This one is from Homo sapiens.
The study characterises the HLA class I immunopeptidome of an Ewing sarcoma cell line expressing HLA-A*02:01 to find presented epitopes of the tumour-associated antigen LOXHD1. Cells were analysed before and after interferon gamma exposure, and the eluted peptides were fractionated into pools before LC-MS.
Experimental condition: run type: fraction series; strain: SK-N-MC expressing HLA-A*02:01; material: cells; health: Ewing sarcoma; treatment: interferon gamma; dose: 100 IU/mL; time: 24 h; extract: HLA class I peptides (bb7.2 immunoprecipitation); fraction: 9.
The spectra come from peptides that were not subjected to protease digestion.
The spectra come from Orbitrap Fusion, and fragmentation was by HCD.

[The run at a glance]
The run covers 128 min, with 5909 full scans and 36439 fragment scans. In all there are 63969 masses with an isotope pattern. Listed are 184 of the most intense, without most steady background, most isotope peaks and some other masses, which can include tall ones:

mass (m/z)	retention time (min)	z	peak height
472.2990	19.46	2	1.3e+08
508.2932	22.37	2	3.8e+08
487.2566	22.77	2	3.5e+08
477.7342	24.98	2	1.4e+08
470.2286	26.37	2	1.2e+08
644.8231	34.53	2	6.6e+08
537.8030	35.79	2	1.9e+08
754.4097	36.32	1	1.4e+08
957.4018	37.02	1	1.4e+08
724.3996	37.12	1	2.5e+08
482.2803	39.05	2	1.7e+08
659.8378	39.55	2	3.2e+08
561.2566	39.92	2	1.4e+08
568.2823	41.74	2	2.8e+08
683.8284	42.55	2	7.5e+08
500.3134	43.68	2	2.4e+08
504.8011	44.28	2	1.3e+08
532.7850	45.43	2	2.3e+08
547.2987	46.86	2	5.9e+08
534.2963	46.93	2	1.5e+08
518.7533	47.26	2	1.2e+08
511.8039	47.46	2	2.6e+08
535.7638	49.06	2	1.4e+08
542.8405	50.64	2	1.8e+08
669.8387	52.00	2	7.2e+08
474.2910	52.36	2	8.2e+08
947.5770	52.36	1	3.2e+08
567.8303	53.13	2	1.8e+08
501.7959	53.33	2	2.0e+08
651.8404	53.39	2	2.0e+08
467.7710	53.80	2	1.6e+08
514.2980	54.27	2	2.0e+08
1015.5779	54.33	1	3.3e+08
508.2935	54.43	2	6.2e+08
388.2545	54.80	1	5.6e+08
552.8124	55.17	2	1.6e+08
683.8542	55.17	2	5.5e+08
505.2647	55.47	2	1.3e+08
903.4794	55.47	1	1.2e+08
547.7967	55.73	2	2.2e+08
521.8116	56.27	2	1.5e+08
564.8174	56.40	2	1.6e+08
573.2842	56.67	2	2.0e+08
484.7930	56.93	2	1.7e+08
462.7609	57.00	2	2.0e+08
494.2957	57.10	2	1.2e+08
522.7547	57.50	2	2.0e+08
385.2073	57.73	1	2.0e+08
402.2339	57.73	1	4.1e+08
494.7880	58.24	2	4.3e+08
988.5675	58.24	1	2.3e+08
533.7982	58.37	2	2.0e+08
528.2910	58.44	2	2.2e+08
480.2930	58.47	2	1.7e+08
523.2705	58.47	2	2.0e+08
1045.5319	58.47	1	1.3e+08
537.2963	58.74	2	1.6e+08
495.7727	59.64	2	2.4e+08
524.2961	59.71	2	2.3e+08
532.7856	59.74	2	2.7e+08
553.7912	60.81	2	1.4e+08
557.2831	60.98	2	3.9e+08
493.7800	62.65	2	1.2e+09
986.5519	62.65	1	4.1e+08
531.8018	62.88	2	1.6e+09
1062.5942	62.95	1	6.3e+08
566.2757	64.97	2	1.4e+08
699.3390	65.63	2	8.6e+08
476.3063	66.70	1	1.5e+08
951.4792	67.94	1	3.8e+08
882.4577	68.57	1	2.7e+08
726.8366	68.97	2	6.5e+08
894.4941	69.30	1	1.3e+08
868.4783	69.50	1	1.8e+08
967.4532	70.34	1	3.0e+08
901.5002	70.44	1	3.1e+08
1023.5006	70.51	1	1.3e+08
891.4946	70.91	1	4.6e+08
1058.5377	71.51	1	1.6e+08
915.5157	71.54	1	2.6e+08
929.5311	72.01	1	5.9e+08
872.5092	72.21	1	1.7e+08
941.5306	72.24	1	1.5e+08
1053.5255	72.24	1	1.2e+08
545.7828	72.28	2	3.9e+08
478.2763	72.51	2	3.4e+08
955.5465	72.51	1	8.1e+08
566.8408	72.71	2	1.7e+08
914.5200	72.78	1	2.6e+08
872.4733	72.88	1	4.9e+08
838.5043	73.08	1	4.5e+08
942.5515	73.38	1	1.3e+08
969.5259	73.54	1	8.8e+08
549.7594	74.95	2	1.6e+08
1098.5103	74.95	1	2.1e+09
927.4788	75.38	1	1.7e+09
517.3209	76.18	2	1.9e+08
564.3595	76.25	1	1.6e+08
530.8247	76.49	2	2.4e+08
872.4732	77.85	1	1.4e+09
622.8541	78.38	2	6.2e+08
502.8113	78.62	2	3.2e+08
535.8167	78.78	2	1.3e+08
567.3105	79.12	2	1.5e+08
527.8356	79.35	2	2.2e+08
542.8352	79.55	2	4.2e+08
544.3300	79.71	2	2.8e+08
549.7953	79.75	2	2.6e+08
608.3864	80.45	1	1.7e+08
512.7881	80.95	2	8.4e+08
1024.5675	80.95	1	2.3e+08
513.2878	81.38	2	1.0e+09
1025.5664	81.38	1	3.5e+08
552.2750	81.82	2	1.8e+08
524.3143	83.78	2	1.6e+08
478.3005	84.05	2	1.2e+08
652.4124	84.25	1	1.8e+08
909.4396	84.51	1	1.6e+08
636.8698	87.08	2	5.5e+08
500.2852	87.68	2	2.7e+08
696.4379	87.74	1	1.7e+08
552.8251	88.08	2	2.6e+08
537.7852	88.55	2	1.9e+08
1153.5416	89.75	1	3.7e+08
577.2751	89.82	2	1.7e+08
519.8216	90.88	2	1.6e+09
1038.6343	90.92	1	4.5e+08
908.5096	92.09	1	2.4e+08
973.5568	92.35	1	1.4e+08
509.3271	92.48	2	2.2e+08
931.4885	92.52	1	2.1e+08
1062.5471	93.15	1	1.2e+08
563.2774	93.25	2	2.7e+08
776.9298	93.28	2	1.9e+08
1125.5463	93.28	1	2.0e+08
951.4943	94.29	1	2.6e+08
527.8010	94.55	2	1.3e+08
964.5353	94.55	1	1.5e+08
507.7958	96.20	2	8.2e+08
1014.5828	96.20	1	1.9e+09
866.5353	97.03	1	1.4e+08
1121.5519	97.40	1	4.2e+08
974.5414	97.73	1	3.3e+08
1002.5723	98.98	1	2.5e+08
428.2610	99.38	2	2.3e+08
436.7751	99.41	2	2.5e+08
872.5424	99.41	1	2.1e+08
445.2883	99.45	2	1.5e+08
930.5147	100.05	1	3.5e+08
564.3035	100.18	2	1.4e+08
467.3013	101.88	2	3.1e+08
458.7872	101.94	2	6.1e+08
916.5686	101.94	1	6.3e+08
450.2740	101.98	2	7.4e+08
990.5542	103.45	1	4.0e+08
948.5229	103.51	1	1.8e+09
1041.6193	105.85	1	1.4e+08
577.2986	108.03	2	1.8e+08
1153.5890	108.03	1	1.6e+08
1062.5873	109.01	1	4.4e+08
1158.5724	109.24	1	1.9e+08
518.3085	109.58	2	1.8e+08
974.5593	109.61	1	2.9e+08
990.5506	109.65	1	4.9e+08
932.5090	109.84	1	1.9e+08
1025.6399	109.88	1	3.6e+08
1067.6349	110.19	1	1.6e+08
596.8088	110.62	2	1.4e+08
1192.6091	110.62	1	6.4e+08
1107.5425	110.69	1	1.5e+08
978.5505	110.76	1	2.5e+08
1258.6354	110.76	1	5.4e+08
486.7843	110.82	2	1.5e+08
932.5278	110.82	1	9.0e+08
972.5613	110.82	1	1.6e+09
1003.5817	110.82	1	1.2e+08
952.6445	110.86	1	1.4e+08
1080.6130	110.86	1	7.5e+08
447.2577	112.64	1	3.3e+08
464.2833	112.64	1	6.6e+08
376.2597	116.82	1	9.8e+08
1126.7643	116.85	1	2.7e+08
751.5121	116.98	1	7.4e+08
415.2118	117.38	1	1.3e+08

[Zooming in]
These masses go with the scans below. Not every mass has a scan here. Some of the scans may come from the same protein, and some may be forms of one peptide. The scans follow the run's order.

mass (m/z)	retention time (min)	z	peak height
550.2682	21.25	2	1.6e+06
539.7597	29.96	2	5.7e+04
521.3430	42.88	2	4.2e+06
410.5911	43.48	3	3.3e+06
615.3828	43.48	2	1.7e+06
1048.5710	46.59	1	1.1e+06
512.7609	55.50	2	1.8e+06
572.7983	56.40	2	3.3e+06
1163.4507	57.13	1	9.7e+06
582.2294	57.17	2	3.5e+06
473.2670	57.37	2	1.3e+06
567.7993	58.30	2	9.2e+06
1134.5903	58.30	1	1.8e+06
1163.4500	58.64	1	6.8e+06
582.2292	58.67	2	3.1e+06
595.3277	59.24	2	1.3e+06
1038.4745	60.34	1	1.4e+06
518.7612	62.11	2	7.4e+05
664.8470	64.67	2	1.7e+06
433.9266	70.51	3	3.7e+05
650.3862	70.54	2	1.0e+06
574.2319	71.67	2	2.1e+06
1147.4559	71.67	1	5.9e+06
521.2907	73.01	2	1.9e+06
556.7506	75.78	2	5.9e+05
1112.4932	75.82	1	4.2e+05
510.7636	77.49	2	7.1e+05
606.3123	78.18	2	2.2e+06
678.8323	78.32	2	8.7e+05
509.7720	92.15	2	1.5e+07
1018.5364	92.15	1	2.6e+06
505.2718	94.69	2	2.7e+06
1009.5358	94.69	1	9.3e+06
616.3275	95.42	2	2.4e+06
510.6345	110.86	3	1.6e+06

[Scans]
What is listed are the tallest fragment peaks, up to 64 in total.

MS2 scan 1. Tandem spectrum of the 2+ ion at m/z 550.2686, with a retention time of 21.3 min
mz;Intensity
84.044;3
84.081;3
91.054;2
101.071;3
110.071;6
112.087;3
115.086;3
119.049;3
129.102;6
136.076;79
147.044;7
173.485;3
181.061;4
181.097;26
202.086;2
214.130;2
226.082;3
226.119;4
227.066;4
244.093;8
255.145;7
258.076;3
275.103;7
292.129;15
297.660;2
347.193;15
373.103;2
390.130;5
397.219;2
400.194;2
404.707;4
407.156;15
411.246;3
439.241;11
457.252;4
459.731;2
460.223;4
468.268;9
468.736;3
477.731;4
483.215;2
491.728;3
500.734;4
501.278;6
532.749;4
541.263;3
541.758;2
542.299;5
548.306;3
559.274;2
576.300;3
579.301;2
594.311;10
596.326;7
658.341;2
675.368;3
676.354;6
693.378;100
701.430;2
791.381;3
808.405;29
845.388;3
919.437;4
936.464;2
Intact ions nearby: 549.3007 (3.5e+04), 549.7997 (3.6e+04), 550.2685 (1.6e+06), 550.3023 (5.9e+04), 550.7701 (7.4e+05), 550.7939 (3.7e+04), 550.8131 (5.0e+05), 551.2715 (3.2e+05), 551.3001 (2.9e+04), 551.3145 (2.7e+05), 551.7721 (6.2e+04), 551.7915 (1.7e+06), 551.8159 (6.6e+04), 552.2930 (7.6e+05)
Proposed peptides:
* YQDPQGRHV - 99%
From: DNA damage-binding protein 1 (DDB1, Q16531)
Peaks accounted for:
imm(Q-NH3) 84.044
imm(Q) 101.071
imm(H) 110.071
imm(R-NH3) 112.087
imm(Y) 136.076
int(GR) 214.130
int(PQ) 226.119
int(QD) 244.093
y2 255.145
b2-NH3 275.103
b2 292.129
y6 2+ 347.193
b3-NH3 390.130
y7 2+ 404.707
b3 407.156
y3 411.246
int(PQGR) 439.241
y8-H2O 2+ 459.731
y8-NH3 2+ 460.223
y4 468.268
y8 2+ 468.736
b8-NH3 2+ 483.215
b8 2+ 491.728
precursor-H2O 2+ 541.263
precursor-NH3 2+ 541.758
int(PQGRH) 576.300
y5-NH3 579.301
y5 596.326
y6-NH3 676.354
y6 693.378
y7-NH3 791.381
y7 808.405
b7 845.388
y8-NH3 919.437
y8 936.464

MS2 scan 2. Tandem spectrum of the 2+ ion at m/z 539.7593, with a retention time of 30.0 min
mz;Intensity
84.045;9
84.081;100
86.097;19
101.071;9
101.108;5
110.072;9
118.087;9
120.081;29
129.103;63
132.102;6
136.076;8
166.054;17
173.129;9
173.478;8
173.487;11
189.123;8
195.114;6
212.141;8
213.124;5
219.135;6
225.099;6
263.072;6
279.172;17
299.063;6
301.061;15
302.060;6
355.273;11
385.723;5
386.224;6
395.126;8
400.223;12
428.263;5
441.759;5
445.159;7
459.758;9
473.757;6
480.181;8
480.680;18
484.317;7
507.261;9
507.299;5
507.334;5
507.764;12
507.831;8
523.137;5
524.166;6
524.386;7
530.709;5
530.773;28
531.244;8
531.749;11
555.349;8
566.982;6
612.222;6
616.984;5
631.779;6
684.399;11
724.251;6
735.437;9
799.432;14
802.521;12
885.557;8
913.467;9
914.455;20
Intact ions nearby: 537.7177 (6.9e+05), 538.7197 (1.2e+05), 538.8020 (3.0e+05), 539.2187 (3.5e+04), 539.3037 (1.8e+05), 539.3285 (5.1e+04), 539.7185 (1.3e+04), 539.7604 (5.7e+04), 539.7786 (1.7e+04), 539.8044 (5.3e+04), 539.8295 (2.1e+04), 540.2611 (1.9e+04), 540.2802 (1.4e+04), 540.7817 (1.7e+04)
Proposed peptides:
* KLIEAEDNM[Oxidation] - 99%
From: Small nuclear ribonucleoprotein Sm D3 (SNRPD3, P62318)
Peaks accounted for:
imm(E-H2O) 84.045
imm(K-NH3) 84.081
imm(L/I) 86.097
a1 101.108
y1 166.054
y2-NH3 263.072
b3 355.273
y3 395.126
b4 484.317
precursor-CH4SO 2+ 507.764
y4 524.166
precursor-NH3 2+ 531.244
b5 555.349
b6 684.399
y6 724.251
b7 799.432
b8 913.467

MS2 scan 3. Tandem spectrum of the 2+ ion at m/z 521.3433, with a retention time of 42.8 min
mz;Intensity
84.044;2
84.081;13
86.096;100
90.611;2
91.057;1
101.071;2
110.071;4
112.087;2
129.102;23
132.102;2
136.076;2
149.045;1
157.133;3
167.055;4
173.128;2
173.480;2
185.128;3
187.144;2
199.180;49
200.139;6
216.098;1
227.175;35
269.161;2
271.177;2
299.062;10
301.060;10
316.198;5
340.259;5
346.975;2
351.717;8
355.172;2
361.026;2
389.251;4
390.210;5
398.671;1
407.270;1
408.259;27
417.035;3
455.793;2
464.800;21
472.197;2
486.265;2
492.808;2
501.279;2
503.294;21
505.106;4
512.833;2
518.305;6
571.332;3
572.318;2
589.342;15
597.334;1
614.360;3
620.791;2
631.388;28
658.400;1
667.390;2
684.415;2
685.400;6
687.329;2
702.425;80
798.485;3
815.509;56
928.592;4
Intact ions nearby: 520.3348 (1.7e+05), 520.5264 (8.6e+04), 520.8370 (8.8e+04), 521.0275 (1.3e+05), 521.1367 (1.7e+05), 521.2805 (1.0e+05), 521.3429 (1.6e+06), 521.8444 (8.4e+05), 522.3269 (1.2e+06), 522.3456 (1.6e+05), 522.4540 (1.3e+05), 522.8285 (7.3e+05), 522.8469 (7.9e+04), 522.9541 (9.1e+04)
Proposed peptides:
* LLIAKNTRL - 99%
From: DNA damage-binding protein 1 (DDB1, Q16531)
Peaks accounted for:
imm(K-NH3) 84.081
imm(L/I) 86.096
imm(R-NH3) 112.087
y1 132.102
int(IA-CO) 157.133
int(IA) 185.128
a2 199.180
int(AK) 200.139
int(NT) 216.098
b2 227.175
y2-NH3 271.177
y5 2+ 316.198
b3 340.259
y6 2+ 351.717
y3 389.251
y7 2+ 408.259
b8 2+ 455.793
y8 2+ 464.800
y4-NH3 486.265
y4 503.294
precursor-NH3 2+ 512.833
y5-NH3 614.360
y5 631.388
y6-H2O 684.415
y6-NH3 685.400
y6 702.425
y7-NH3 798.485
y7 815.509
y8 928.592

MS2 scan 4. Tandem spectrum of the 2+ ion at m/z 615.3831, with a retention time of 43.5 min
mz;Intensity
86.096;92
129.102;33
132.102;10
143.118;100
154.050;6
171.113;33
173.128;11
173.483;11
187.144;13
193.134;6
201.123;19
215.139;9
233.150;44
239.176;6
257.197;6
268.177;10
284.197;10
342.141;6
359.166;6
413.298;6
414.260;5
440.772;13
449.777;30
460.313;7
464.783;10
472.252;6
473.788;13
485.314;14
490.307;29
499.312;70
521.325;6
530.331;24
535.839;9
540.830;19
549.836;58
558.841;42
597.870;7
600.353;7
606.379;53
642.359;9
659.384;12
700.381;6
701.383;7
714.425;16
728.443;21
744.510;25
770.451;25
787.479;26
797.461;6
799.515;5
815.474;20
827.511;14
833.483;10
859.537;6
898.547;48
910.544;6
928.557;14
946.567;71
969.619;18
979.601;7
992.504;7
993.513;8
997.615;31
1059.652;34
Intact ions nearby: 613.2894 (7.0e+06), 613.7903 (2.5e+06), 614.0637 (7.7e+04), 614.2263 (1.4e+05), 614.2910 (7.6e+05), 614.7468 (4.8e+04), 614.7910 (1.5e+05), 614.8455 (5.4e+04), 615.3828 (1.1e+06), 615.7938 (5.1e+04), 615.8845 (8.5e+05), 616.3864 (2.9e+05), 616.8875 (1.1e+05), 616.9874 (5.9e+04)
Proposed peptides:
* GLLSDRKKVTL - 99%
From: DNA damage-binding protein 1 (DDB1, Q16531)
Peaks accounted for:
imm(L/I) 86.096
y1 132.102
a2 143.118
b2 171.113
int(LS-CO) 173.128
int(LS) 201.123
y2-H2O 215.139
y2 233.150
int(KK) 257.197
b3 284.197
int(SDR) 359.166
int(RKK) 413.298
b8-H2O 2+ 440.772
b8 2+ 449.777
y4 460.313
y8-H2O 2+ 464.783
int(LSDR) 472.252
y8 2+ 473.788
b9-H2O 2+ 490.307
b9 2+ 499.312
y9-H2O 2+ 521.325
y9 2+ 530.331
b10-H2O 2+ 540.830
b10 2+ 549.836
precursor-H2O 2+ 606.379
b6 642.359
y6 744.510
b7 770.451
y7 859.537
b8 898.547
y8-H2O 928.557
y8 946.567
a9 969.619
b9-H2O 979.601
b9 997.615
y9 1059.652

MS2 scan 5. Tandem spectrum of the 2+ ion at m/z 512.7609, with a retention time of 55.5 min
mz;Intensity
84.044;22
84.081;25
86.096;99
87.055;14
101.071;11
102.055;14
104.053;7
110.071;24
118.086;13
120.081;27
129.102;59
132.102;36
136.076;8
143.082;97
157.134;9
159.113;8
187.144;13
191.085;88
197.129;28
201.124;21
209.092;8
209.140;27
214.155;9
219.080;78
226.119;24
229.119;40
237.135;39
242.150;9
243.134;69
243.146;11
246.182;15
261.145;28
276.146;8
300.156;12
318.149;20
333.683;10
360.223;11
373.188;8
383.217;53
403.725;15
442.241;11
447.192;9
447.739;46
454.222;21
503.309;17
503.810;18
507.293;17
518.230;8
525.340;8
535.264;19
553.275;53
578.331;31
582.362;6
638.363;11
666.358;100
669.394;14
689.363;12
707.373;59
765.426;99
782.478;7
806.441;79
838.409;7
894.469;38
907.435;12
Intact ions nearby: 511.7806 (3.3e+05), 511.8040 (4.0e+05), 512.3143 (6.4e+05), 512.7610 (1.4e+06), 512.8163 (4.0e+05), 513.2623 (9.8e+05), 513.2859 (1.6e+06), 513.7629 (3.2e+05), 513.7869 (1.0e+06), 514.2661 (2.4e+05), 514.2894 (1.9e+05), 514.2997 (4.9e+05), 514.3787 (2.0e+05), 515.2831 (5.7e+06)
Proposed peptides:
* SMVEFNGKL - 95%
From: DNA damage-binding protein 1 (DDB1, Q16531)
Peaks accounted for:
imm(E-H2O) 84.044
imm(K-NH3) 84.081
imm(L/I) 86.096
imm(N) 87.055
imm(E) 102.055
imm(M) 104.053
imm(F) 120.081
y1 132.102
a2 191.085
b2 219.080
b3 318.149
y7 2+ 403.725
b4 447.192
y5 578.331
y6-H2O 689.363
y6 707.373
y7 806.441
Likely co-fragmented peptide: QLISGPPAKL (2+), giving b2 242.150, y5 525.340, y6 582.362, y7 669.394, y8 782.478

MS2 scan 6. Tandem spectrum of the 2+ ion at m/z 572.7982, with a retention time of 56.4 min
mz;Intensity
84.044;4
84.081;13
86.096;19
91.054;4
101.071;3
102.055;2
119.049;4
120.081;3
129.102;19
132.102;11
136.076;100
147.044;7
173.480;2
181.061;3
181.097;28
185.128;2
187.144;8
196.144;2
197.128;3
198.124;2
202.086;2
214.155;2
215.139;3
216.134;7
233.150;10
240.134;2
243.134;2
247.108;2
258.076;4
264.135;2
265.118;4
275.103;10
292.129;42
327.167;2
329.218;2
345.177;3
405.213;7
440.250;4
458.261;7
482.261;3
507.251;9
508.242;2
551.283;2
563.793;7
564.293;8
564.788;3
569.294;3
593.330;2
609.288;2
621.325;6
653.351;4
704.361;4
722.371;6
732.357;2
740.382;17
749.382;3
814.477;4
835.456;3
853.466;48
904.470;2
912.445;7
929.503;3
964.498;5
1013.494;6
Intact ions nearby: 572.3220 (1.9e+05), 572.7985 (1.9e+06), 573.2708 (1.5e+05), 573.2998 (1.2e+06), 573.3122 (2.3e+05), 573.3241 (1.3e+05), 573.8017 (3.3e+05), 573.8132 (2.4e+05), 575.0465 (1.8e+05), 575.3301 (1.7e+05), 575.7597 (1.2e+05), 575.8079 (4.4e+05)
Proposed peptides:
* YQLSKEYTL - 99%
From: Tyrosine--tRNA ligase, cytoplasmic (YARS1, P54577)
Peaks accounted for:
imm(E-H2O) 84.044
imm(K-NH3) 84.081
imm(L/I) 86.096
imm(Q) 101.071
imm(E) 102.055
y1 132.102
imm(Y) 136.076
int(SK-H2O) 198.124
y2-H2O 215.139
int(SK) 216.134
y2 233.150
int(YT-H2O) 247.108
a2 264.135
int(YT) 265.118
b2-NH3 275.103
b2 292.129
int(SKE-H2O) 327.167
int(LSK) 329.218
int(SKE) 345.177
b3 405.213
int(LSKE) 458.261
y8-H2O 2+ 482.261
b8 2+ 507.251
int(SKEY) 508.242
precursor-H2O 2+ 563.793
precursor-H2O 2+ isotope 564.293
y5 653.351
y6-H2O 722.371
b6-NH3 732.357
y6 740.382
b6 749.382
y7-H2O 835.456
y7 853.466
b7 912.445
y8-NH3 964.498
b8 1013.494

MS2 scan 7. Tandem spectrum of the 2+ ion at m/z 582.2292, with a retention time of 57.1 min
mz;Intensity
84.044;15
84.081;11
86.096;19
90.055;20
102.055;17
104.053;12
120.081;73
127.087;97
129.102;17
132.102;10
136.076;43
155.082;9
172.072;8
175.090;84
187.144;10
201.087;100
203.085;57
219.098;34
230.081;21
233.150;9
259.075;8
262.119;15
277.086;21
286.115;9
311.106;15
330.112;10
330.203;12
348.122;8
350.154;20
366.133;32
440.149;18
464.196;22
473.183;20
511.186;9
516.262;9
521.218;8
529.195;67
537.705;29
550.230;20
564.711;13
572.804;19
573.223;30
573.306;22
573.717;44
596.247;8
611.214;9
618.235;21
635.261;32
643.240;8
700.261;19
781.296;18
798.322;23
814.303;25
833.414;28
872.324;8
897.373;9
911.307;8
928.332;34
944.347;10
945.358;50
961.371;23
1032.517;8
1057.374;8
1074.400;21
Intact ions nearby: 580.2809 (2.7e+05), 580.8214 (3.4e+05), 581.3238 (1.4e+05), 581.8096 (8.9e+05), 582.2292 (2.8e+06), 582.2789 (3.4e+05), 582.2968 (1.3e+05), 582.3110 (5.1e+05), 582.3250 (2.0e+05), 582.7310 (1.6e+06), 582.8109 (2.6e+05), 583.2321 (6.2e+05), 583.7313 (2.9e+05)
Proposed peptides:
* AMFNGNYM[Oxidation]EA - 99%
From: Rho-related BTB domain-containing protein 3 (RHOBTB3, O94955)
Peaks accounted for:
imm(E-H2O) 84.044
y1 90.055
imm(E) 102.055
imm(M) 104.053
imm(F) 120.081
imm(Y) 136.076
int(NG) 172.072
a2 175.090
y2-H2O 201.087
b2 203.085
y2 219.098
int(M[Oxidation]E-H2O) 259.075
int(FN) 262.119
int(M[Oxidation]E) 277.086
int(NGN) 286.115
int(YM[Oxidation]) 311.106
y3-H2O 348.122
b3 350.154
y3 366.133
int(YM[Oxidation]E) 440.149
b4 464.196
y4-H2O 511.186
b5 521.218
y4 529.195
precursor-CH4SO 2+ 550.230
precursor-H2O 2+ 573.223
precursor-NH3 2+ 573.717
b6-NH3 618.235
b6 635.261
y5 643.240
y6 700.261
b7-NH3 781.296
b7 798.322
y7 814.303
y8-CH4SO 897.373
b8-NH3 928.332
y8-NH3 944.347
b8 945.358
y8 961.371
b9-NH3 1057.374
b9 1074.400

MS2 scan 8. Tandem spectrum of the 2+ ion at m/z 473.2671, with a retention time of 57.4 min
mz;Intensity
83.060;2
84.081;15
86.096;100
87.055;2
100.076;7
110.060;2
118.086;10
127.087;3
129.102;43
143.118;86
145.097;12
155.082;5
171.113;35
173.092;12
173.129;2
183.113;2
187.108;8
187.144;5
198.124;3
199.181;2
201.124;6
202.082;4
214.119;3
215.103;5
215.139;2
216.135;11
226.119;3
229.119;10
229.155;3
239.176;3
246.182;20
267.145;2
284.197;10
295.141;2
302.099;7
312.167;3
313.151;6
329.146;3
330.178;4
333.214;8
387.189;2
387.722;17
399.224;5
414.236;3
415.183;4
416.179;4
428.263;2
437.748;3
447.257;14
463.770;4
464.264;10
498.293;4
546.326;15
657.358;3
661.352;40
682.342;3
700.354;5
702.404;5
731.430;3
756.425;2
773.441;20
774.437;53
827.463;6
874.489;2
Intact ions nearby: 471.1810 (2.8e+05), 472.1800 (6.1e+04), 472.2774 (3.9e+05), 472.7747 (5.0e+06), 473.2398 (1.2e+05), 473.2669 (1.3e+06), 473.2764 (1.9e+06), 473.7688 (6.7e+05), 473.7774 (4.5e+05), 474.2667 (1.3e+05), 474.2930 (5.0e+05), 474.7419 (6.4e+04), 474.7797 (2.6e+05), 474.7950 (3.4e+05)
Proposed peptides:
* ATADDLIKV - 99%
From: DNA damage-binding protein 1 (DDB1, Q16531)
Peaks accounted for:
imm(K-NH3) 84.081
imm(L/I) 86.096
y1-H2O 100.076
y1 118.086
a2 145.097
b2-H2O 155.082
b2 173.092
a3 216.135
b3-H2O 226.119
y2-NH3 229.155
y2 246.182
int(ADD) 302.099
int(ADDL) 415.183
y8 2+ 437.748
precursor-H2O 2+ 464.264
b7-H2O 682.342
b7 700.354
y6 702.404
y7 773.441
y8 874.489

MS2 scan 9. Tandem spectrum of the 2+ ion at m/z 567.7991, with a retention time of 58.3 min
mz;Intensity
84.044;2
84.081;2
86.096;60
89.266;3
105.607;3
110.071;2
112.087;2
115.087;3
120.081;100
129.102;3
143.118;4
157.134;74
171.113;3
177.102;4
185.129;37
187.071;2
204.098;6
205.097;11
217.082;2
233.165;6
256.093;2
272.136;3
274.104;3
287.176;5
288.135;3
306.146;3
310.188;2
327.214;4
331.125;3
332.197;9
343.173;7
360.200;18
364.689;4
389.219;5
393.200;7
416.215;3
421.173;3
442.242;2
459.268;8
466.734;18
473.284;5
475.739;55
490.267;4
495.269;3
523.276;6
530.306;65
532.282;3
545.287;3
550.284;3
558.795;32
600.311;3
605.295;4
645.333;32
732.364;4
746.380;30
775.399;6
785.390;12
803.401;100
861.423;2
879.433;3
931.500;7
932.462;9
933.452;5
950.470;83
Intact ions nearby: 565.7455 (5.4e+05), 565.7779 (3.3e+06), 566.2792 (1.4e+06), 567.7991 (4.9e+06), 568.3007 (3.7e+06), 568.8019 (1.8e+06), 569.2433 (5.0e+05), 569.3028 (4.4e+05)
Proposed peptides:
* ALFGTDGIRNA - 99%
From: Nucleoside diphosphate kinase homolog 7 (NME7, Q9Y5B8)
Peaks accounted for:
imm(L/I) 86.096
imm(R-NH3) 112.087
imm(F) 120.081
int(GI-CO) 143.118
a2 157.134
int(GI) 171.113
int(FG-CO) 177.102
b2 185.129
y2-NH3 187.071
y2 204.098
int(FG) 205.097
int(TD) 217.082
int(GTD-H2O) 256.093
int(GTD) 274.104
int(FGT-H2O) 288.135
int(FGT) 306.146
int(GIR) 327.214
int(GTDG) 331.125
b3 332.197
y3-NH3 343.173
y3 360.200
y7-H2O 2+ 364.689
b4 389.219
y8-H2O 2+ 393.200
int(FGTD) 421.173
int(DGIR) 442.242
y9-H2O 2+ 466.734
y4 473.284
y9 2+ 475.739
b5 490.267
b10 2+ 523.276
y5 530.306
y10 2+ 532.282
precursor-H2O 2+ 558.795
b6 605.295
y6 645.333
y7 746.380
b8 775.399
y8-H2O 785.390
y8 803.401
b9 931.500
y9-H2O 932.462
y9-NH3 933.452
y9 950.470

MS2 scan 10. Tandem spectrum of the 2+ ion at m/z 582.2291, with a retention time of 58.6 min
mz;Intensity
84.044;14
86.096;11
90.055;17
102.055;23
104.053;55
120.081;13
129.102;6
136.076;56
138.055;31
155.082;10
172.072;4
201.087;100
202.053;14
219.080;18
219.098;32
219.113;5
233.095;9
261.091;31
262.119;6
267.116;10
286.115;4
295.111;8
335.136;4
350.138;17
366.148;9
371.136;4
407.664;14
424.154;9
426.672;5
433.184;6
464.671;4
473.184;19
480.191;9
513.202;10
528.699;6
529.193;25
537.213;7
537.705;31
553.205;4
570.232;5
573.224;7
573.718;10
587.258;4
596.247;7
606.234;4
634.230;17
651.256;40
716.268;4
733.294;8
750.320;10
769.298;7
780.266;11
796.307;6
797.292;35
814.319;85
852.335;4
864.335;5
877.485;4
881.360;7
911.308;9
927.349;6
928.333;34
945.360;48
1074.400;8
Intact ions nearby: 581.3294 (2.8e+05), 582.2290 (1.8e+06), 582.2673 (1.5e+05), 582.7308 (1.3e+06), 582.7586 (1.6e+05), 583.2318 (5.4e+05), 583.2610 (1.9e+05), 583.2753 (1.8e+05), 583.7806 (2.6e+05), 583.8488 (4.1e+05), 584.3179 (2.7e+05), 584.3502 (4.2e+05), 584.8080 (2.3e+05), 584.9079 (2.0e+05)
The same precursor as scan 7, but 2 min later. A modification may sit on another residue here, which would move the fragments between the two sites. Shared peaks include scan 7's b8, b9, y1 and y2.
Proposed peptides:
* AM[Oxidation]FNGNYMEA - 99%
From: Rho-related BTB domain-containing protein 3 (RHOBTB3, O94955)
Peaks accounted for:
imm(E-H2O) 84.044
y1 90.055
imm(E) 102.055
imm(M) 104.053
imm(F) 120.081
imm(Y) 136.076
b2-CH4SO 155.082
int(NG) 172.072
y2-H2O 201.087
b2 219.080
y2 219.098
int(ME-CO) 233.095
int(ME) 261.091
int(FN) 262.119
int(M[Oxidation]F-CO) 267.116
int(NGN) 286.115
int(M[Oxidation]F) 295.111
int(GNY) 335.136
y3 350.138
b3 366.148
int(YME) 424.154
int(FNGN) 433.184
b4 480.191
y4 513.202
b5 537.213
precursor-H2O 2+ 573.224
precursor-NH3 2+ 573.718
b6-CH4SO 587.258
b6-NH3 634.230
b6 651.256
b7-CH4SO 750.320
b7-H2O 796.307
b7-NH3 797.292
b7 814.319
b8-CH4SO 881.360
b8-H2O 927.349
b8-NH3 928.333
b8 945.360
b9 1074.400

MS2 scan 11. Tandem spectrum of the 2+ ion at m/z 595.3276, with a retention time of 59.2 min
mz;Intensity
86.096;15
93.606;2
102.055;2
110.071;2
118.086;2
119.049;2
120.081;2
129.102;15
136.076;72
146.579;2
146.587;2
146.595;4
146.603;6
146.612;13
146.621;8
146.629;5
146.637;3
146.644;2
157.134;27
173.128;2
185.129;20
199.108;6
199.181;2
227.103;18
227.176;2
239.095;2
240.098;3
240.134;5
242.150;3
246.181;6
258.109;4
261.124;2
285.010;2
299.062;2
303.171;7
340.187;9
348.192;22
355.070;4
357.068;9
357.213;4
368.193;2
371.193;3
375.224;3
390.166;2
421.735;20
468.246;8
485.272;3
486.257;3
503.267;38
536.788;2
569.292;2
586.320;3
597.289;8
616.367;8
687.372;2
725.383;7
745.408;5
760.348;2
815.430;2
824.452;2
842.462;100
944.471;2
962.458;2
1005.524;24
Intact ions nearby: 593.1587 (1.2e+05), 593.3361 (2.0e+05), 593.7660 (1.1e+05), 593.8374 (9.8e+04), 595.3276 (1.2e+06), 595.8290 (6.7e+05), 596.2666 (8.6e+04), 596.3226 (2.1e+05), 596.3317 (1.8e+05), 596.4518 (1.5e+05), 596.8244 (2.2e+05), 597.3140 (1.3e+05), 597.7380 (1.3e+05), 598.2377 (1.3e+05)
Proposed peptides:
* ALYPEIQEKV - 99%
From: Cytochrome P450 2J2 (CYP2J2, P51589)
Peaks accounted for:
imm(L/I) 86.096
imm(E) 102.055
y1 118.086
imm(Y) 136.076
a2 157.134
b2 185.129
int(PE-CO) 199.108
int(PE) 227.103
int(QE-H2O) 240.098
int(IQ) 242.150
y2 246.181
int(QE) 258.109
int(YP) 261.124
int(PEI) 340.187
b3 348.192
y3-H2O 357.213
int(EIQ) 371.193
y3 375.224
int(YPE) 390.166
y7 2+ 421.735
int(PEIQ) 468.246
y4-H2O 485.272
y4-NH3 486.257
y8 2+ 503.267
b9 2+ 536.788
precursor-H2O 2+ 586.320
int(PEIQE) 597.289
y5 616.367
b6 687.372
int(PEIQEK) 725.383
y6 745.408
b7 815.430
y7-H2O 824.452
y7 842.462
b8 944.471
y8 1005.524

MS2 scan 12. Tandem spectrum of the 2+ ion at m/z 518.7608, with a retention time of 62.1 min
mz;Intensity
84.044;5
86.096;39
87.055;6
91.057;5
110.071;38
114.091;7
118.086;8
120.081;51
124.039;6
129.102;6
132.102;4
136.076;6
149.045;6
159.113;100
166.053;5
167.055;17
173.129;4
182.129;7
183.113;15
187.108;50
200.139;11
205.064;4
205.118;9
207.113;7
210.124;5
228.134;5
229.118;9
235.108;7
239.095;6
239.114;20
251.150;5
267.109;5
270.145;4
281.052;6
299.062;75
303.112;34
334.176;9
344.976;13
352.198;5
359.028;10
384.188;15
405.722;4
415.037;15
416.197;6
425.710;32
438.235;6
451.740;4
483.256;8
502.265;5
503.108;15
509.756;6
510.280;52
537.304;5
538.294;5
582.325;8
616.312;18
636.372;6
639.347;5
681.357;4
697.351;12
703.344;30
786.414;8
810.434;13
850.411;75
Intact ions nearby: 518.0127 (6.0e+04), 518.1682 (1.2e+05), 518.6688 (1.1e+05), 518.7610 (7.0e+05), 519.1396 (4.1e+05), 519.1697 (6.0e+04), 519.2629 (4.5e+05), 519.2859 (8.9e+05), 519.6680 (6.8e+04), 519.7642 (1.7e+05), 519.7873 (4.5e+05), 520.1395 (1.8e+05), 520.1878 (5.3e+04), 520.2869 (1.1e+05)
Proposed peptides:
* SVFSVTIHM[Oxidation] - 99%
From: Kinesin-like protein KIF11 (KIF11, P52732)
Peaks accounted for:
imm(L/I) 86.096
imm(H) 110.071
imm(F) 120.081
a2 159.113
y1 166.053
b2 187.108
int(FS-CO) 207.113
int(FS) 235.108
y2-CH4SO 239.114
int(IH) 251.150
y2 303.112
b3 334.176
y3-CH4SO 352.198
y3 416.197
y7 2+ 425.710
b5-H2O 502.265
precursor-H2O 2+ 509.756
y5 616.312
y6-CH4SO 639.347
y6 703.344
y7-CH4SO 786.414
y7 850.411
Likely co-fragmented peptide: QVLDVVHEV (2+), giving y1 118.086, b2 228.134, y3 384.188, y4 483.256, y5 582.325, y6 697.351, y7 810.434

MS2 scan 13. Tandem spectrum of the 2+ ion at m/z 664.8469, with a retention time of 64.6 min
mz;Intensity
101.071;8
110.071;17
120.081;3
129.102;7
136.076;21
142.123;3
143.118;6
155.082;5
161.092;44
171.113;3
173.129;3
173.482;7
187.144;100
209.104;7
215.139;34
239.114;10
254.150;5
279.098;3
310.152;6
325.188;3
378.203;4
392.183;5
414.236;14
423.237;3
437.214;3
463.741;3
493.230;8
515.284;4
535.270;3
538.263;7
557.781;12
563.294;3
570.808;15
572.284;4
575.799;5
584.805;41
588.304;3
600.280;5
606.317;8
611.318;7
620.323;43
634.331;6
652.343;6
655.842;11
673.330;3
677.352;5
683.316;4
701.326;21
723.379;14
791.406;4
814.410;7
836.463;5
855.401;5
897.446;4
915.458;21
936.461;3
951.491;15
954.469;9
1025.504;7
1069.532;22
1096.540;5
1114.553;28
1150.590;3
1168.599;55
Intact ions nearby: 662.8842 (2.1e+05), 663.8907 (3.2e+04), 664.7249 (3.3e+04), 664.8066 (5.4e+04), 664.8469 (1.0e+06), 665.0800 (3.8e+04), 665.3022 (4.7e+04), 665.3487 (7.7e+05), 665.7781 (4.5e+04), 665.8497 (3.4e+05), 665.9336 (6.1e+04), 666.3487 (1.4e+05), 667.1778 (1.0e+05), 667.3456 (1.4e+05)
Proposed peptides:
* TLYDIAHTPGVAA - 99%
From: Malate dehydrogenase, mitochondrial (MDH2, P40926)
Peaks accounted for:
imm(H) 110.071
imm(Y) 136.076
int(VA-CO) 143.118
int(PG) 155.082
y2 161.092
int(VA) 171.113
a2 187.144
int(AH) 209.104
b2 215.139
int(HT) 239.114
int(PGV) 254.150
int(YD) 279.098
int(AHT) 310.152
int(PGVA) 325.188
b3 378.203
int(LYD) 392.183
y5 414.236
int(IAHT) 423.237
int(DIAH) 437.214
b4 493.230
y6 515.284
b10 2+ 535.270
y11 2+ 557.781
b11-H2O 2+ 575.799
b11 2+ 584.805
b5-H2O 588.304
b5 606.317
b12-H2O 2+ 611.318
b12 2+ 620.323
y7-H2O 634.331
y7 652.343
precursor-H2O 2+ 655.842
b6 677.352
y8 723.379
b7 814.410
y9 836.463
b8-H2O 897.446
b8 915.458
y10 951.491
b10 1069.532
y11-H2O 1096.540
y11 1114.553
b11-H2O 1150.590
b11 1168.599

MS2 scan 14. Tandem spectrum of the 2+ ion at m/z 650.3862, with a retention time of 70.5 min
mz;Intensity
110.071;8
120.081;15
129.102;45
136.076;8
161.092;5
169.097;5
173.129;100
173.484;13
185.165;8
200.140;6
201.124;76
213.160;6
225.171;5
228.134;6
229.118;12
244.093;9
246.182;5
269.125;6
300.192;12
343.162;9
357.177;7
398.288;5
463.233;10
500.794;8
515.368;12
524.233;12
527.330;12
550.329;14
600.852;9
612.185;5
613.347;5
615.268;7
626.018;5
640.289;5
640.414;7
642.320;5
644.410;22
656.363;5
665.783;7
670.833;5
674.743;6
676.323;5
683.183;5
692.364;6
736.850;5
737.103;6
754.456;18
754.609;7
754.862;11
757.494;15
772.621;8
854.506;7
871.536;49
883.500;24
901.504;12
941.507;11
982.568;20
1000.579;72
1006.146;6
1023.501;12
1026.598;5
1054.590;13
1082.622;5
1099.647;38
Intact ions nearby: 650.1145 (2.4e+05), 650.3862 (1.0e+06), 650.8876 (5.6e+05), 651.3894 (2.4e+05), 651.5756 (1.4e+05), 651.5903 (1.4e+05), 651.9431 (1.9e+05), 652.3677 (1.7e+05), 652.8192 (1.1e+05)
Proposed peptides:
* SLVENIERLKV - 99%
From: Tripartite motif-containing protein 26 (TRIM26, Q12899)
Peaks accounted for:
a2 173.129
int(LV-CO) 185.165
int(NI-CO) 200.140
b2 201.124
int(LV) 213.160
int(NI) 228.134
int(VE) 229.118
int(EN) 244.093
y2 246.182
b3 300.192
int(VEN) 343.162
int(ENI) 357.177
int(RLK) 398.288
y8 2+ 500.794
y4 515.368
int(ERLK) 527.330
y9 2+ 550.329
y5 644.410
b6 656.363
y6 757.494
y7-NH3 854.506
y7 871.536
b8 941.507
y8-H2O 982.568
y8 1000.579
a9 1026.598
b9 1054.590
y9-NH3 1082.622
y9 1099.647

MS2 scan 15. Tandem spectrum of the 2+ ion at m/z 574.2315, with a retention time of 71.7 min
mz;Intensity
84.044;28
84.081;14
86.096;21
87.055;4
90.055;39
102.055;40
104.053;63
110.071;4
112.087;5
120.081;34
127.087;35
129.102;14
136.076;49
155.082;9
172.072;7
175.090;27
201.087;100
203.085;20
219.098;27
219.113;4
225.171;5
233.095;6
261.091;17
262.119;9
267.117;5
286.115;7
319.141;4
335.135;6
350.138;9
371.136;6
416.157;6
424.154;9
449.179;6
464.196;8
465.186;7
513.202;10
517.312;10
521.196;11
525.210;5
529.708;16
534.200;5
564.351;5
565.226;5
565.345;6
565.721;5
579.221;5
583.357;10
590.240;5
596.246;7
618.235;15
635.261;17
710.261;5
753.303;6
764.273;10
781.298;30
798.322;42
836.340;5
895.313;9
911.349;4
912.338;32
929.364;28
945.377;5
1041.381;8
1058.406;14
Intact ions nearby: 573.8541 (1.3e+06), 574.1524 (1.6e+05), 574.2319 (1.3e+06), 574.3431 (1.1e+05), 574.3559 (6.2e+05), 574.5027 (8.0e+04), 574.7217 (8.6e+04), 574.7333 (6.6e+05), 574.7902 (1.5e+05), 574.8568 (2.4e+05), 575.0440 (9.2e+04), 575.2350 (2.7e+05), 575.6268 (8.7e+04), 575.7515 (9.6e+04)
Compared with scan 10, the neutral mass is about 16.00 Da lighter. Recurring here: that scan's y1, y2, y3 and y4. Shifted by that mass: that scan's b2 to 203.085, b4 to 464.196, b6 to 635.261, b7 to 798.322, b8 to 929.364.
Proposed peptides:
* AMFNGNYMEA - 99%
From: Rho-related BTB domain-containing protein 3 (RHOBTB3, O94955)
Peaks accounted for:
imm(E-H2O) 84.044
imm(N) 87.055
y1 90.055
imm(E) 102.055
imm(M) 104.053
imm(F) 120.081
imm(Y) 136.076
int(NG) 172.072
a2 175.090
y2-H2O 201.087
b2 203.085
y2 219.098
int(ME-CO) 233.095
int(ME) 261.091
int(FN) 262.119
int(NGN) 286.115
int(FNG) 319.141
int(GNY) 335.135
y3 350.138
int(YME) 424.154
int(NGNY) 449.179
b4 464.196
y4 513.202
precursor-H2O 2+ 565.226
precursor-NH3 2+ 565.721
b6-NH3 618.235
b6 635.261
b7-NH3 781.298
b7 798.322
b8-H2O 911.349
b8-NH3 912.338
b8 929.364
y8 945.377
b9-NH3 1041.381
b9 1058.406

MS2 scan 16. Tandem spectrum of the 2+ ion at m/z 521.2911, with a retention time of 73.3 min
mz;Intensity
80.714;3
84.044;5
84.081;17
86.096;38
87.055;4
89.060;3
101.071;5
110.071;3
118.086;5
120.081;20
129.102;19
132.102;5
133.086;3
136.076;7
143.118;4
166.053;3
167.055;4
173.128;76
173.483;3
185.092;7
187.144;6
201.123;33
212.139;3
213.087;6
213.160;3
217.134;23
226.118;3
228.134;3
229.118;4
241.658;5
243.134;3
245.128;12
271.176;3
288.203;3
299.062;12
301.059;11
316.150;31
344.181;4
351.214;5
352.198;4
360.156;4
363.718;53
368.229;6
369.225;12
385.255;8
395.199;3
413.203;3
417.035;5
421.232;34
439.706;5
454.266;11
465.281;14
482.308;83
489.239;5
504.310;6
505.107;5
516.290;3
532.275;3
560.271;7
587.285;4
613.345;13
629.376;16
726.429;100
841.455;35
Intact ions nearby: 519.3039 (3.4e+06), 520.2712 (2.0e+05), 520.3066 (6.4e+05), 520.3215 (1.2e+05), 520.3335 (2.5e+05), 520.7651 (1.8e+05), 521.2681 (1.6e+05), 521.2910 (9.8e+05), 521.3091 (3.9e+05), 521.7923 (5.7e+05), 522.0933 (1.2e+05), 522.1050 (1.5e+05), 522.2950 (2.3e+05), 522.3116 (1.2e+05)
Proposed peptides:
* SLDPFPPRI - 99%
From: Ataxin-2-like protein (ATXN2L, Q8WWM7)
Peaks accounted for:
imm(L/I) 86.096
imm(F) 120.081
y1 132.102
a2 173.128
int(DP-CO) 185.092
b2 201.123
int(DP) 213.087
int(PF-CO) 217.134
int(LD) 229.118
y4 2+ 241.658
int(PF) 245.128
y2-NH3 271.176
y2 288.203
b3 316.150
int(PPR) 351.214
int(DPF) 360.156
y6 2+ 363.718
y3-NH3 368.229
y3 385.255
b4 413.203
y7 2+ 421.232
y4-NH3 465.281
y4 482.308
a5 532.275
b5 560.271
y5 629.376
y6 726.429
y7 841.455

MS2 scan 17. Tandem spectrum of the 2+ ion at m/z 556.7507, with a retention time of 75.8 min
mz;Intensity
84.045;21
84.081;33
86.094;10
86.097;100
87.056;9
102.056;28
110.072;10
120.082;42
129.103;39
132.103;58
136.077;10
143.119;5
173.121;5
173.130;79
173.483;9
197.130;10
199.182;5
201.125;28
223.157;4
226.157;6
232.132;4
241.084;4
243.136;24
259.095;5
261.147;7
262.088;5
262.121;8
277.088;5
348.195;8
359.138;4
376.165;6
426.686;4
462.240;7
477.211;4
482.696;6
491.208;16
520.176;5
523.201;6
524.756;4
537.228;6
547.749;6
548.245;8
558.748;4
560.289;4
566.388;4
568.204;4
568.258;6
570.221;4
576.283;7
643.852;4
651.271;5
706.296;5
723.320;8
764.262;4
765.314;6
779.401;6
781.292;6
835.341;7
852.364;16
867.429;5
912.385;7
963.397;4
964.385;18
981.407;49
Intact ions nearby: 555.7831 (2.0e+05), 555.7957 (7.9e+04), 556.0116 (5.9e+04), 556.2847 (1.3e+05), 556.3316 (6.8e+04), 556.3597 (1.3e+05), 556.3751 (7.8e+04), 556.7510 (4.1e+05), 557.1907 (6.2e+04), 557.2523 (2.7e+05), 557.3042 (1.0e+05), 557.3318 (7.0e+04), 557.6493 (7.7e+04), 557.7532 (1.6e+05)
Proposed peptides:
* SLFNNM[Oxidation]EEL - 99%
From: Kinesin-like protein KIF11 (KIF11, P52732)
Peaks accounted for:
imm(E-H2O) 84.045
imm(L/I) 86.097
imm(N) 87.056
imm(E) 102.056
imm(F) 120.082
y1 132.103
a2 173.130
b2 201.125
int(EE-H2O) 241.084
y2-H2O 243.136
int(EE) 259.095
y2 261.147
int(NM[Oxidation]) 262.088
int(FN) 262.121
int(M[Oxidation]E) 277.088
b3 348.195
int(FNN) 376.165
b4 462.240
int(NM[Oxidation]EE) 520.176
int(FNNM[Oxidation]) 523.201
precursor-CH4SO 2+ 524.756
y4 537.228
precursor-H2O 2+ 547.749
precursor-NH3 2+ 548.245
b5 576.283
y5 651.271
b6-NH3 706.296
b6 723.320
y6 765.314
b7-NH3 835.341
b7 852.364
y7 912.385
b8-H2O 963.397
b8-NH3 964.385
b8 981.407

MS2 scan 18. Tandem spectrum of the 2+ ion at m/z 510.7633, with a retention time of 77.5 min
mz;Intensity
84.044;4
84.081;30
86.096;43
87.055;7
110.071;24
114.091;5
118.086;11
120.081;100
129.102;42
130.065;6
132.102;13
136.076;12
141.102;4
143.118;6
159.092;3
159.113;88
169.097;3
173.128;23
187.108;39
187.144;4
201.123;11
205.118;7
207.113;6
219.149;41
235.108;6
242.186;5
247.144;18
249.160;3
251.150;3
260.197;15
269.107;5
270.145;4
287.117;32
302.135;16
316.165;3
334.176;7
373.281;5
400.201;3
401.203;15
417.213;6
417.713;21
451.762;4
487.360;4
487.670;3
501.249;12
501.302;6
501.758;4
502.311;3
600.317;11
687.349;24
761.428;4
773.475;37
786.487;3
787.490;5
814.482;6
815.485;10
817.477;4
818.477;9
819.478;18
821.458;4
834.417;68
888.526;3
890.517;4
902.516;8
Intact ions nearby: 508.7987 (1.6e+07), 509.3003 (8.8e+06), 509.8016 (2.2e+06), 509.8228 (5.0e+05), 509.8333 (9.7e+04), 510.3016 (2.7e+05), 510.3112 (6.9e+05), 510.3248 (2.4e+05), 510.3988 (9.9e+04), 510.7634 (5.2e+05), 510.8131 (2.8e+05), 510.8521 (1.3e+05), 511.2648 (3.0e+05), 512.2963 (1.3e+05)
Relative to scan 12, the neutral mass is about 16.00 Da lighter. Shared peaks include scan 12's b2 and b3. Moved by the same mass: that scan's y2 to 287.117, y3 to 400.201, y5 to 600.317, y6 to 687.349, y7 to 834.417.
Proposed peptides:
* SVFSVTIHM - 99%
From: Kinesin-like protein KIF11 (KIF11, P52732)
Peaks accounted for:
imm(L/I) 86.096
imm(H) 110.071
imm(F) 120.081
a2 159.113
b2-H2O 169.097
int(VT-CO) 173.128
b2 187.108
int(VT) 201.123
int(FS-CO) 207.113
int(VF-CO) 219.149
int(FS) 235.108
int(VF) 247.144
int(IH) 251.150
y2-H2O 269.107
y2 287.117
b3-H2O 316.165
b3 334.176
y3 400.201
y7 2+ 417.713
y4 501.249
precursor-H2O 2+ 501.758
y5 600.317
y6 687.349
y7 834.417

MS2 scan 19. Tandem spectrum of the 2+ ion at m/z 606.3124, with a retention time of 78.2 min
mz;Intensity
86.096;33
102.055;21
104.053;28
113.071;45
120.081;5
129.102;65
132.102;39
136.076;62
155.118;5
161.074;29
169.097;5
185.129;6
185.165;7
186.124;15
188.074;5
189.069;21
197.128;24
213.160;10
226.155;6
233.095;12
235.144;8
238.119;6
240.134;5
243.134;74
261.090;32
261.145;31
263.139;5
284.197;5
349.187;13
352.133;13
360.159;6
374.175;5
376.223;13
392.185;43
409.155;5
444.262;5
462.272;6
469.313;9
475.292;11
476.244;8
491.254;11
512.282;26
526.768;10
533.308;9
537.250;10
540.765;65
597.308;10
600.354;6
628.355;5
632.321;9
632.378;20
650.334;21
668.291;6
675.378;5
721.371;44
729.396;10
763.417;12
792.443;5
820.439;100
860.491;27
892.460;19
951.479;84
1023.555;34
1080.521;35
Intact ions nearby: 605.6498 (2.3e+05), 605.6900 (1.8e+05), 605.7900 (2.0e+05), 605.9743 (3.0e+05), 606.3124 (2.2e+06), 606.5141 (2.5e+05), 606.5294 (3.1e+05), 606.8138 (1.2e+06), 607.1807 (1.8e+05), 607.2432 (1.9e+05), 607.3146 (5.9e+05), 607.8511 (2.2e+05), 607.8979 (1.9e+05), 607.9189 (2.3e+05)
Proposed peptides:
* GMYGKIAVMEL - 99%
From: DNA damage-binding protein 1 (DDB1, Q16531)
Peaks accounted for:
imm(L/I) 86.096
imm(E) 102.055
imm(M) 104.053
y1 132.102
imm(Y) 136.076
a2 161.074
int(IA) 185.129
int(GK) 186.124
b2 189.069
int(ME-CO) 233.095
y2-H2O 243.134
int(ME) 261.090
y2 261.145
int(IAV) 284.197
int(YGK) 349.187
b3 352.133
int(VME) 360.159
y3-H2O 374.175
y3 392.185
b4 409.155
int(YGKI) 462.272
b9 2+ 476.244
y4 491.254
y9 2+ 512.282
b5 537.250
b10 2+ 540.765
precursor-H2O 2+ 597.308
b6-H2O 632.321
b6 650.334
y6 675.378
b7 721.371
a8 792.443
b8 820.439
y8 860.491
b9 951.479
y9 1023.555
b10 1080.521

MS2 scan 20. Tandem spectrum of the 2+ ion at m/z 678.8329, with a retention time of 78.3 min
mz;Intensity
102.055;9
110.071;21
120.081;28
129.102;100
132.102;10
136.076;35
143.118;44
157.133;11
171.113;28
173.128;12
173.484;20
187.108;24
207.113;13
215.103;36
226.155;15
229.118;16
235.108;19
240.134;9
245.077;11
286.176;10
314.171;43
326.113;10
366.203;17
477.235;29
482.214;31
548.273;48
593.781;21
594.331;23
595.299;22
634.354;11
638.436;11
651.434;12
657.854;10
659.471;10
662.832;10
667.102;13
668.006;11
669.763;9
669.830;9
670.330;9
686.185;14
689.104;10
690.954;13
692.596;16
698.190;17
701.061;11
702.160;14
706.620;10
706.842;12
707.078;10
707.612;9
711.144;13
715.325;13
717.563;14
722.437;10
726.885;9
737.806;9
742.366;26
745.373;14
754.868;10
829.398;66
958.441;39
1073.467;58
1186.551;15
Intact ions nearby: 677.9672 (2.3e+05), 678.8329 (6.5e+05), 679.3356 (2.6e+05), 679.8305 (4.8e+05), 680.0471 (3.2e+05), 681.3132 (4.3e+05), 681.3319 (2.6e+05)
Proposed peptides: unknown

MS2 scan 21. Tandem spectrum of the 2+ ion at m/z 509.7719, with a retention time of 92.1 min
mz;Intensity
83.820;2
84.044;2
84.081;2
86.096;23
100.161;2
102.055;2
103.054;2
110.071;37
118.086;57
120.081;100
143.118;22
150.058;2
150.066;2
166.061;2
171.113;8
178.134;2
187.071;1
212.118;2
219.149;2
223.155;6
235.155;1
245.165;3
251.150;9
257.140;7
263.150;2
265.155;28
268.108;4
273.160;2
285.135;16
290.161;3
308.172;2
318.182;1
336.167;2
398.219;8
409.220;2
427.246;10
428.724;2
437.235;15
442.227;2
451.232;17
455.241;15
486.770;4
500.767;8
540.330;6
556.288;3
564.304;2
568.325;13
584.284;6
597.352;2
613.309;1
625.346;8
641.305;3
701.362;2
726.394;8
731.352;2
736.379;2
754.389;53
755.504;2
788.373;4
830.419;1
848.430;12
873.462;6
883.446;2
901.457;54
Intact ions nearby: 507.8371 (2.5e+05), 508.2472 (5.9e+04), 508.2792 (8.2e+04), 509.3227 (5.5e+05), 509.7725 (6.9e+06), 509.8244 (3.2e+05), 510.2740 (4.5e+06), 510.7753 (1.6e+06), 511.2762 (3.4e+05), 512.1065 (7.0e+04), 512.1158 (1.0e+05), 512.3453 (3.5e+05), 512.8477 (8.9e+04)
Proposed peptides:
* GLFHLGEFV - 99%
From: DNA damage-binding protein 1 (DDB1, Q16531)
Peaks accounted for:
imm(E-H2O) 84.044
imm(L/I) 86.096
imm(E) 102.055
imm(H) 110.071
y1 118.086
imm(F) 120.081
a2 143.118
b2 171.113
int(GE) 187.071
int(HL-CO) 223.155
int(HL) 251.150
int(FH-CO) 257.140
y2 265.155
int(FH) 285.135
int(HLG) 308.172
b3 318.182
int(LFH) 398.219
a4 427.246
b8-H2O 2+ 442.227
b8 2+ 451.232
b4 455.241
precursor-H2O 2+ 500.767
a5 540.330
y5 564.304
b5 568.325
a6 597.352
b6 625.346
y6 701.362
a7 726.394
b7-H2O 736.379
b7 754.389
y7-H2O 830.419
y7 848.430
a8 873.462
b8-H2O 883.446
b8 901.457

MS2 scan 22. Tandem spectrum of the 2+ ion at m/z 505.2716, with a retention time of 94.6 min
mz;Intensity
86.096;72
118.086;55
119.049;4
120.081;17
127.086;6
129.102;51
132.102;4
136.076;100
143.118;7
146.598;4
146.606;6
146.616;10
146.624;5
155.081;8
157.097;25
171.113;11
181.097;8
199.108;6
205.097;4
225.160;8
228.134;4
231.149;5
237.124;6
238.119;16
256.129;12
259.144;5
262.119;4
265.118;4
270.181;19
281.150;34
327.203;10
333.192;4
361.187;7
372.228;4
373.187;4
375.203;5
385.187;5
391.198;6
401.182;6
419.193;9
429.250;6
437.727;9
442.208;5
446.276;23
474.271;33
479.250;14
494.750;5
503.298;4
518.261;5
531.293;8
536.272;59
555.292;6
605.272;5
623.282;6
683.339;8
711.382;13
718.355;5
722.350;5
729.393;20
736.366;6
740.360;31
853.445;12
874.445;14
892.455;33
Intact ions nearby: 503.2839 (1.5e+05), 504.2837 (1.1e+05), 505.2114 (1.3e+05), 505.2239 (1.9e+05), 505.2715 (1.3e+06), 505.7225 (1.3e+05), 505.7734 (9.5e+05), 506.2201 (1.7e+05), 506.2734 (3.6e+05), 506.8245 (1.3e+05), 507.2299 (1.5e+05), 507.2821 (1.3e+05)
Proposed peptides:
* GVLGFGPTYV - 99%
From: Sterol O-acyltransferase 1 (SOAT1, P35610)
Peaks accounted for:
imm(L/I) 86.096
y1 118.086
imm(F) 120.081
int(GP-CO) 127.086
a2 129.102
imm(Y) 136.076
int(LG-CO) 143.118
int(GP) 155.081
b2 157.097
int(LG) 171.113
int(PT-H2O) 181.097
int(PT) 199.108
int(GF) 205.097
int(TY-CO) 237.124
int(GPT-H2O) 238.119
int(GPT) 256.129
int(GFG) 262.119
int(TY) 265.118
b3 270.181
y2 281.150
b4 327.203
int(LGFG) 375.203
int(GPTY) 419.193
a5 446.276
b5 474.271
y4 479.250
a6 503.298
y5-H2O 518.261
b6 531.293
y5 536.272
y6 683.339
b8-H2O 711.382
y7-H2O 722.350
b8 729.393
y7 740.360
y8 853.445
b9-H2O 874.445
b9 892.455

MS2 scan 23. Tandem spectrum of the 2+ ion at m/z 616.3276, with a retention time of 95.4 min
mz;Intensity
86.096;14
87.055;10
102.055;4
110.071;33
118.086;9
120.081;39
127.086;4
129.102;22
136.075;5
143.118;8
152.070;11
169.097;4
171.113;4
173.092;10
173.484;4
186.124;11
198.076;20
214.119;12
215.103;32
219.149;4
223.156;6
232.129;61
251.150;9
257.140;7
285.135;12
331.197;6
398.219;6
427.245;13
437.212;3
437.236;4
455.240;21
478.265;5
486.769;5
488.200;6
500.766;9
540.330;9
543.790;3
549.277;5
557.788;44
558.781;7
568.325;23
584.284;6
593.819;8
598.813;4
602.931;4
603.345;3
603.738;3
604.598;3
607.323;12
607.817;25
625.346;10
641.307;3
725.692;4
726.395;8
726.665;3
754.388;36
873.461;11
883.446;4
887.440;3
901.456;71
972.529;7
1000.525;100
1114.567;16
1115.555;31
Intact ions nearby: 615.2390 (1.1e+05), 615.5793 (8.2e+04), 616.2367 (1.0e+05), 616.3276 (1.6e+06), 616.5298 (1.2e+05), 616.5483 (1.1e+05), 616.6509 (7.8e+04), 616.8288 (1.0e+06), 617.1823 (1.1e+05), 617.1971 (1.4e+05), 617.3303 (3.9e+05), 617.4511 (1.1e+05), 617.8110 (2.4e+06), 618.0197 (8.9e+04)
Compared with scan 21, this peptide measures about 213.11 Da heavier. Shared peaks include that scan's b2, b4, b5, b6, b7, b8 and y1. Moved by the same mass, divided by the ion's charge: scan 21's b8 2+ to 557.788 (b10 2+ here), y2 to 478.265 (y4 here).
Proposed peptides:
* GLFHLGEFVNV - 99%
From: DNA damage-binding protein 1 (DDB1, Q16531)
Peaks accounted for:
imm(L/I) 86.096
imm(N) 87.055
imm(E) 102.055
imm(H) 110.071
y1 118.086
imm(F) 120.081
a2 143.118
b2 171.113
y2-H2O 214.119
y2-NH3 215.103
int(HL-CO) 223.156
y2 232.129
int(HL) 251.150
int(FH-CO) 257.140
int(FH) 285.135
y3 331.197
int(LFH) 398.219
a4 427.245
int(HLGE) 437.212
b4 455.240
y4 478.265
b9 2+ 500.766
a5 540.330
b10-NH3 2+ 549.277
b10 2+ 557.788
b5 568.325
precursor-H2O 2+ 607.323
precursor-NH3 2+ 607.817
b6 625.346
a7 726.395
b7 754.388
a8 873.461
b8-H2O 883.446
b8 901.456
a9 972.529
b9 1000.525
b10 1114.567

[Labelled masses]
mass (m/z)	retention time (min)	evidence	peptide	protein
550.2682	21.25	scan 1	YQDPQGRHV	DDB1
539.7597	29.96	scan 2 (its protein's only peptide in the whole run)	KLIEAEDNM[Oxidation]	SNRPD3 (rests on one peptide)
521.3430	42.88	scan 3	LLIAKNTRL	DDB1
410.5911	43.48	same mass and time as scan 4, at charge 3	GLLSDRKKVTL	DDB1
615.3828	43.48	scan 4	GLLSDRKKVTL	DDB1
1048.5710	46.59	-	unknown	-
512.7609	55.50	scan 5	SMVEFNGKL	DDB1
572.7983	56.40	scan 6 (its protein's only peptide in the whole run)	YQLSKEYTL	YARS1 (rests on one peptide)
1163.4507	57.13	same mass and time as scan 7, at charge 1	AMFNGNYM[Oxidation]EA	RHOBTB3
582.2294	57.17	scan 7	AMFNGNYM[Oxidation]EA	RHOBTB3
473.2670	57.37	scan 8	ATADDLIKV	DDB1
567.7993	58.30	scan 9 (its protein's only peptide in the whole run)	ALFGTDGIRNA	NME7 (rests on one peptide)
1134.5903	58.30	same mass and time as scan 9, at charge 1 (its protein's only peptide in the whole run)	ALFGTDGIRNA	NME7 (rests on one peptide)
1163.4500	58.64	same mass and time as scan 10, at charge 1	AM[Oxidation]FNGNYMEA	RHOBTB3
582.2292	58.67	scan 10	AM[Oxidation]FNGNYMEA	RHOBTB3
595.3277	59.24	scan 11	ALYPEIQEKV	CYP2J2
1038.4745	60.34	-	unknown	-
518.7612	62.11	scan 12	SVFSVTIHM[Oxidation]	KIF11
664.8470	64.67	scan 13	TLYDIAHTPGVAA	MDH2
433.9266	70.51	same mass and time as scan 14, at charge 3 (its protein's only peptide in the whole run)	SLVENIERLKV	TRIM26 (rests on one peptide)
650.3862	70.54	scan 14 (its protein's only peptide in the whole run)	SLVENIERLKV	TRIM26 (rests on one peptide)
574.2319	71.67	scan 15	AMFNGNYMEA	RHOBTB3
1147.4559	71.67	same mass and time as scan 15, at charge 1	AMFNGNYMEA	RHOBTB3
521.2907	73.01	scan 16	SLDPFPPRI	ATXN2L
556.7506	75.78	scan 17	SLFNNM[Oxidation]EEL	KIF11
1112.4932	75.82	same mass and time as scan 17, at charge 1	SLFNNM[Oxidation]EEL	KIF11
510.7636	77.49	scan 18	SVFSVTIHM	KIF11
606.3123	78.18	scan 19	GMYGKIAVMEL	DDB1
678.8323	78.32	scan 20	unknown	-
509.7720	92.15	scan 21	GLFHLGEFV	DDB1
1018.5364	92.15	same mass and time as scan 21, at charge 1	GLFHLGEFV	DDB1
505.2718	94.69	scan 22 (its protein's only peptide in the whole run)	GVLGFGPTYV	SOAT1 (rests on one peptide)
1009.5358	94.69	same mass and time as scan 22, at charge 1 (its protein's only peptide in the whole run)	GVLGFGPTYV	SOAT1 (rests on one peptide)
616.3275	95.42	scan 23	GLFHLGEFVNV	DDB1
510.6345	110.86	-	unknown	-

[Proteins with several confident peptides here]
- Scans 1, 3, 4, 5, 8, 19, 21 and 23: 8 peptides of DNA damage-binding protein 1 (DDB1, Q16531). These scans cover residues 31-39, 56-66, 182-190, 621-631, 872-880, 996-1006 and 1124-1132 of its 1140 residues.
- Scans 12, 17 and 18: 2 peptides of Kinesin-like protein KIF11 (KIF11, P52732). These scans cover residues 237-245 and 540-548 of its 1056 residues.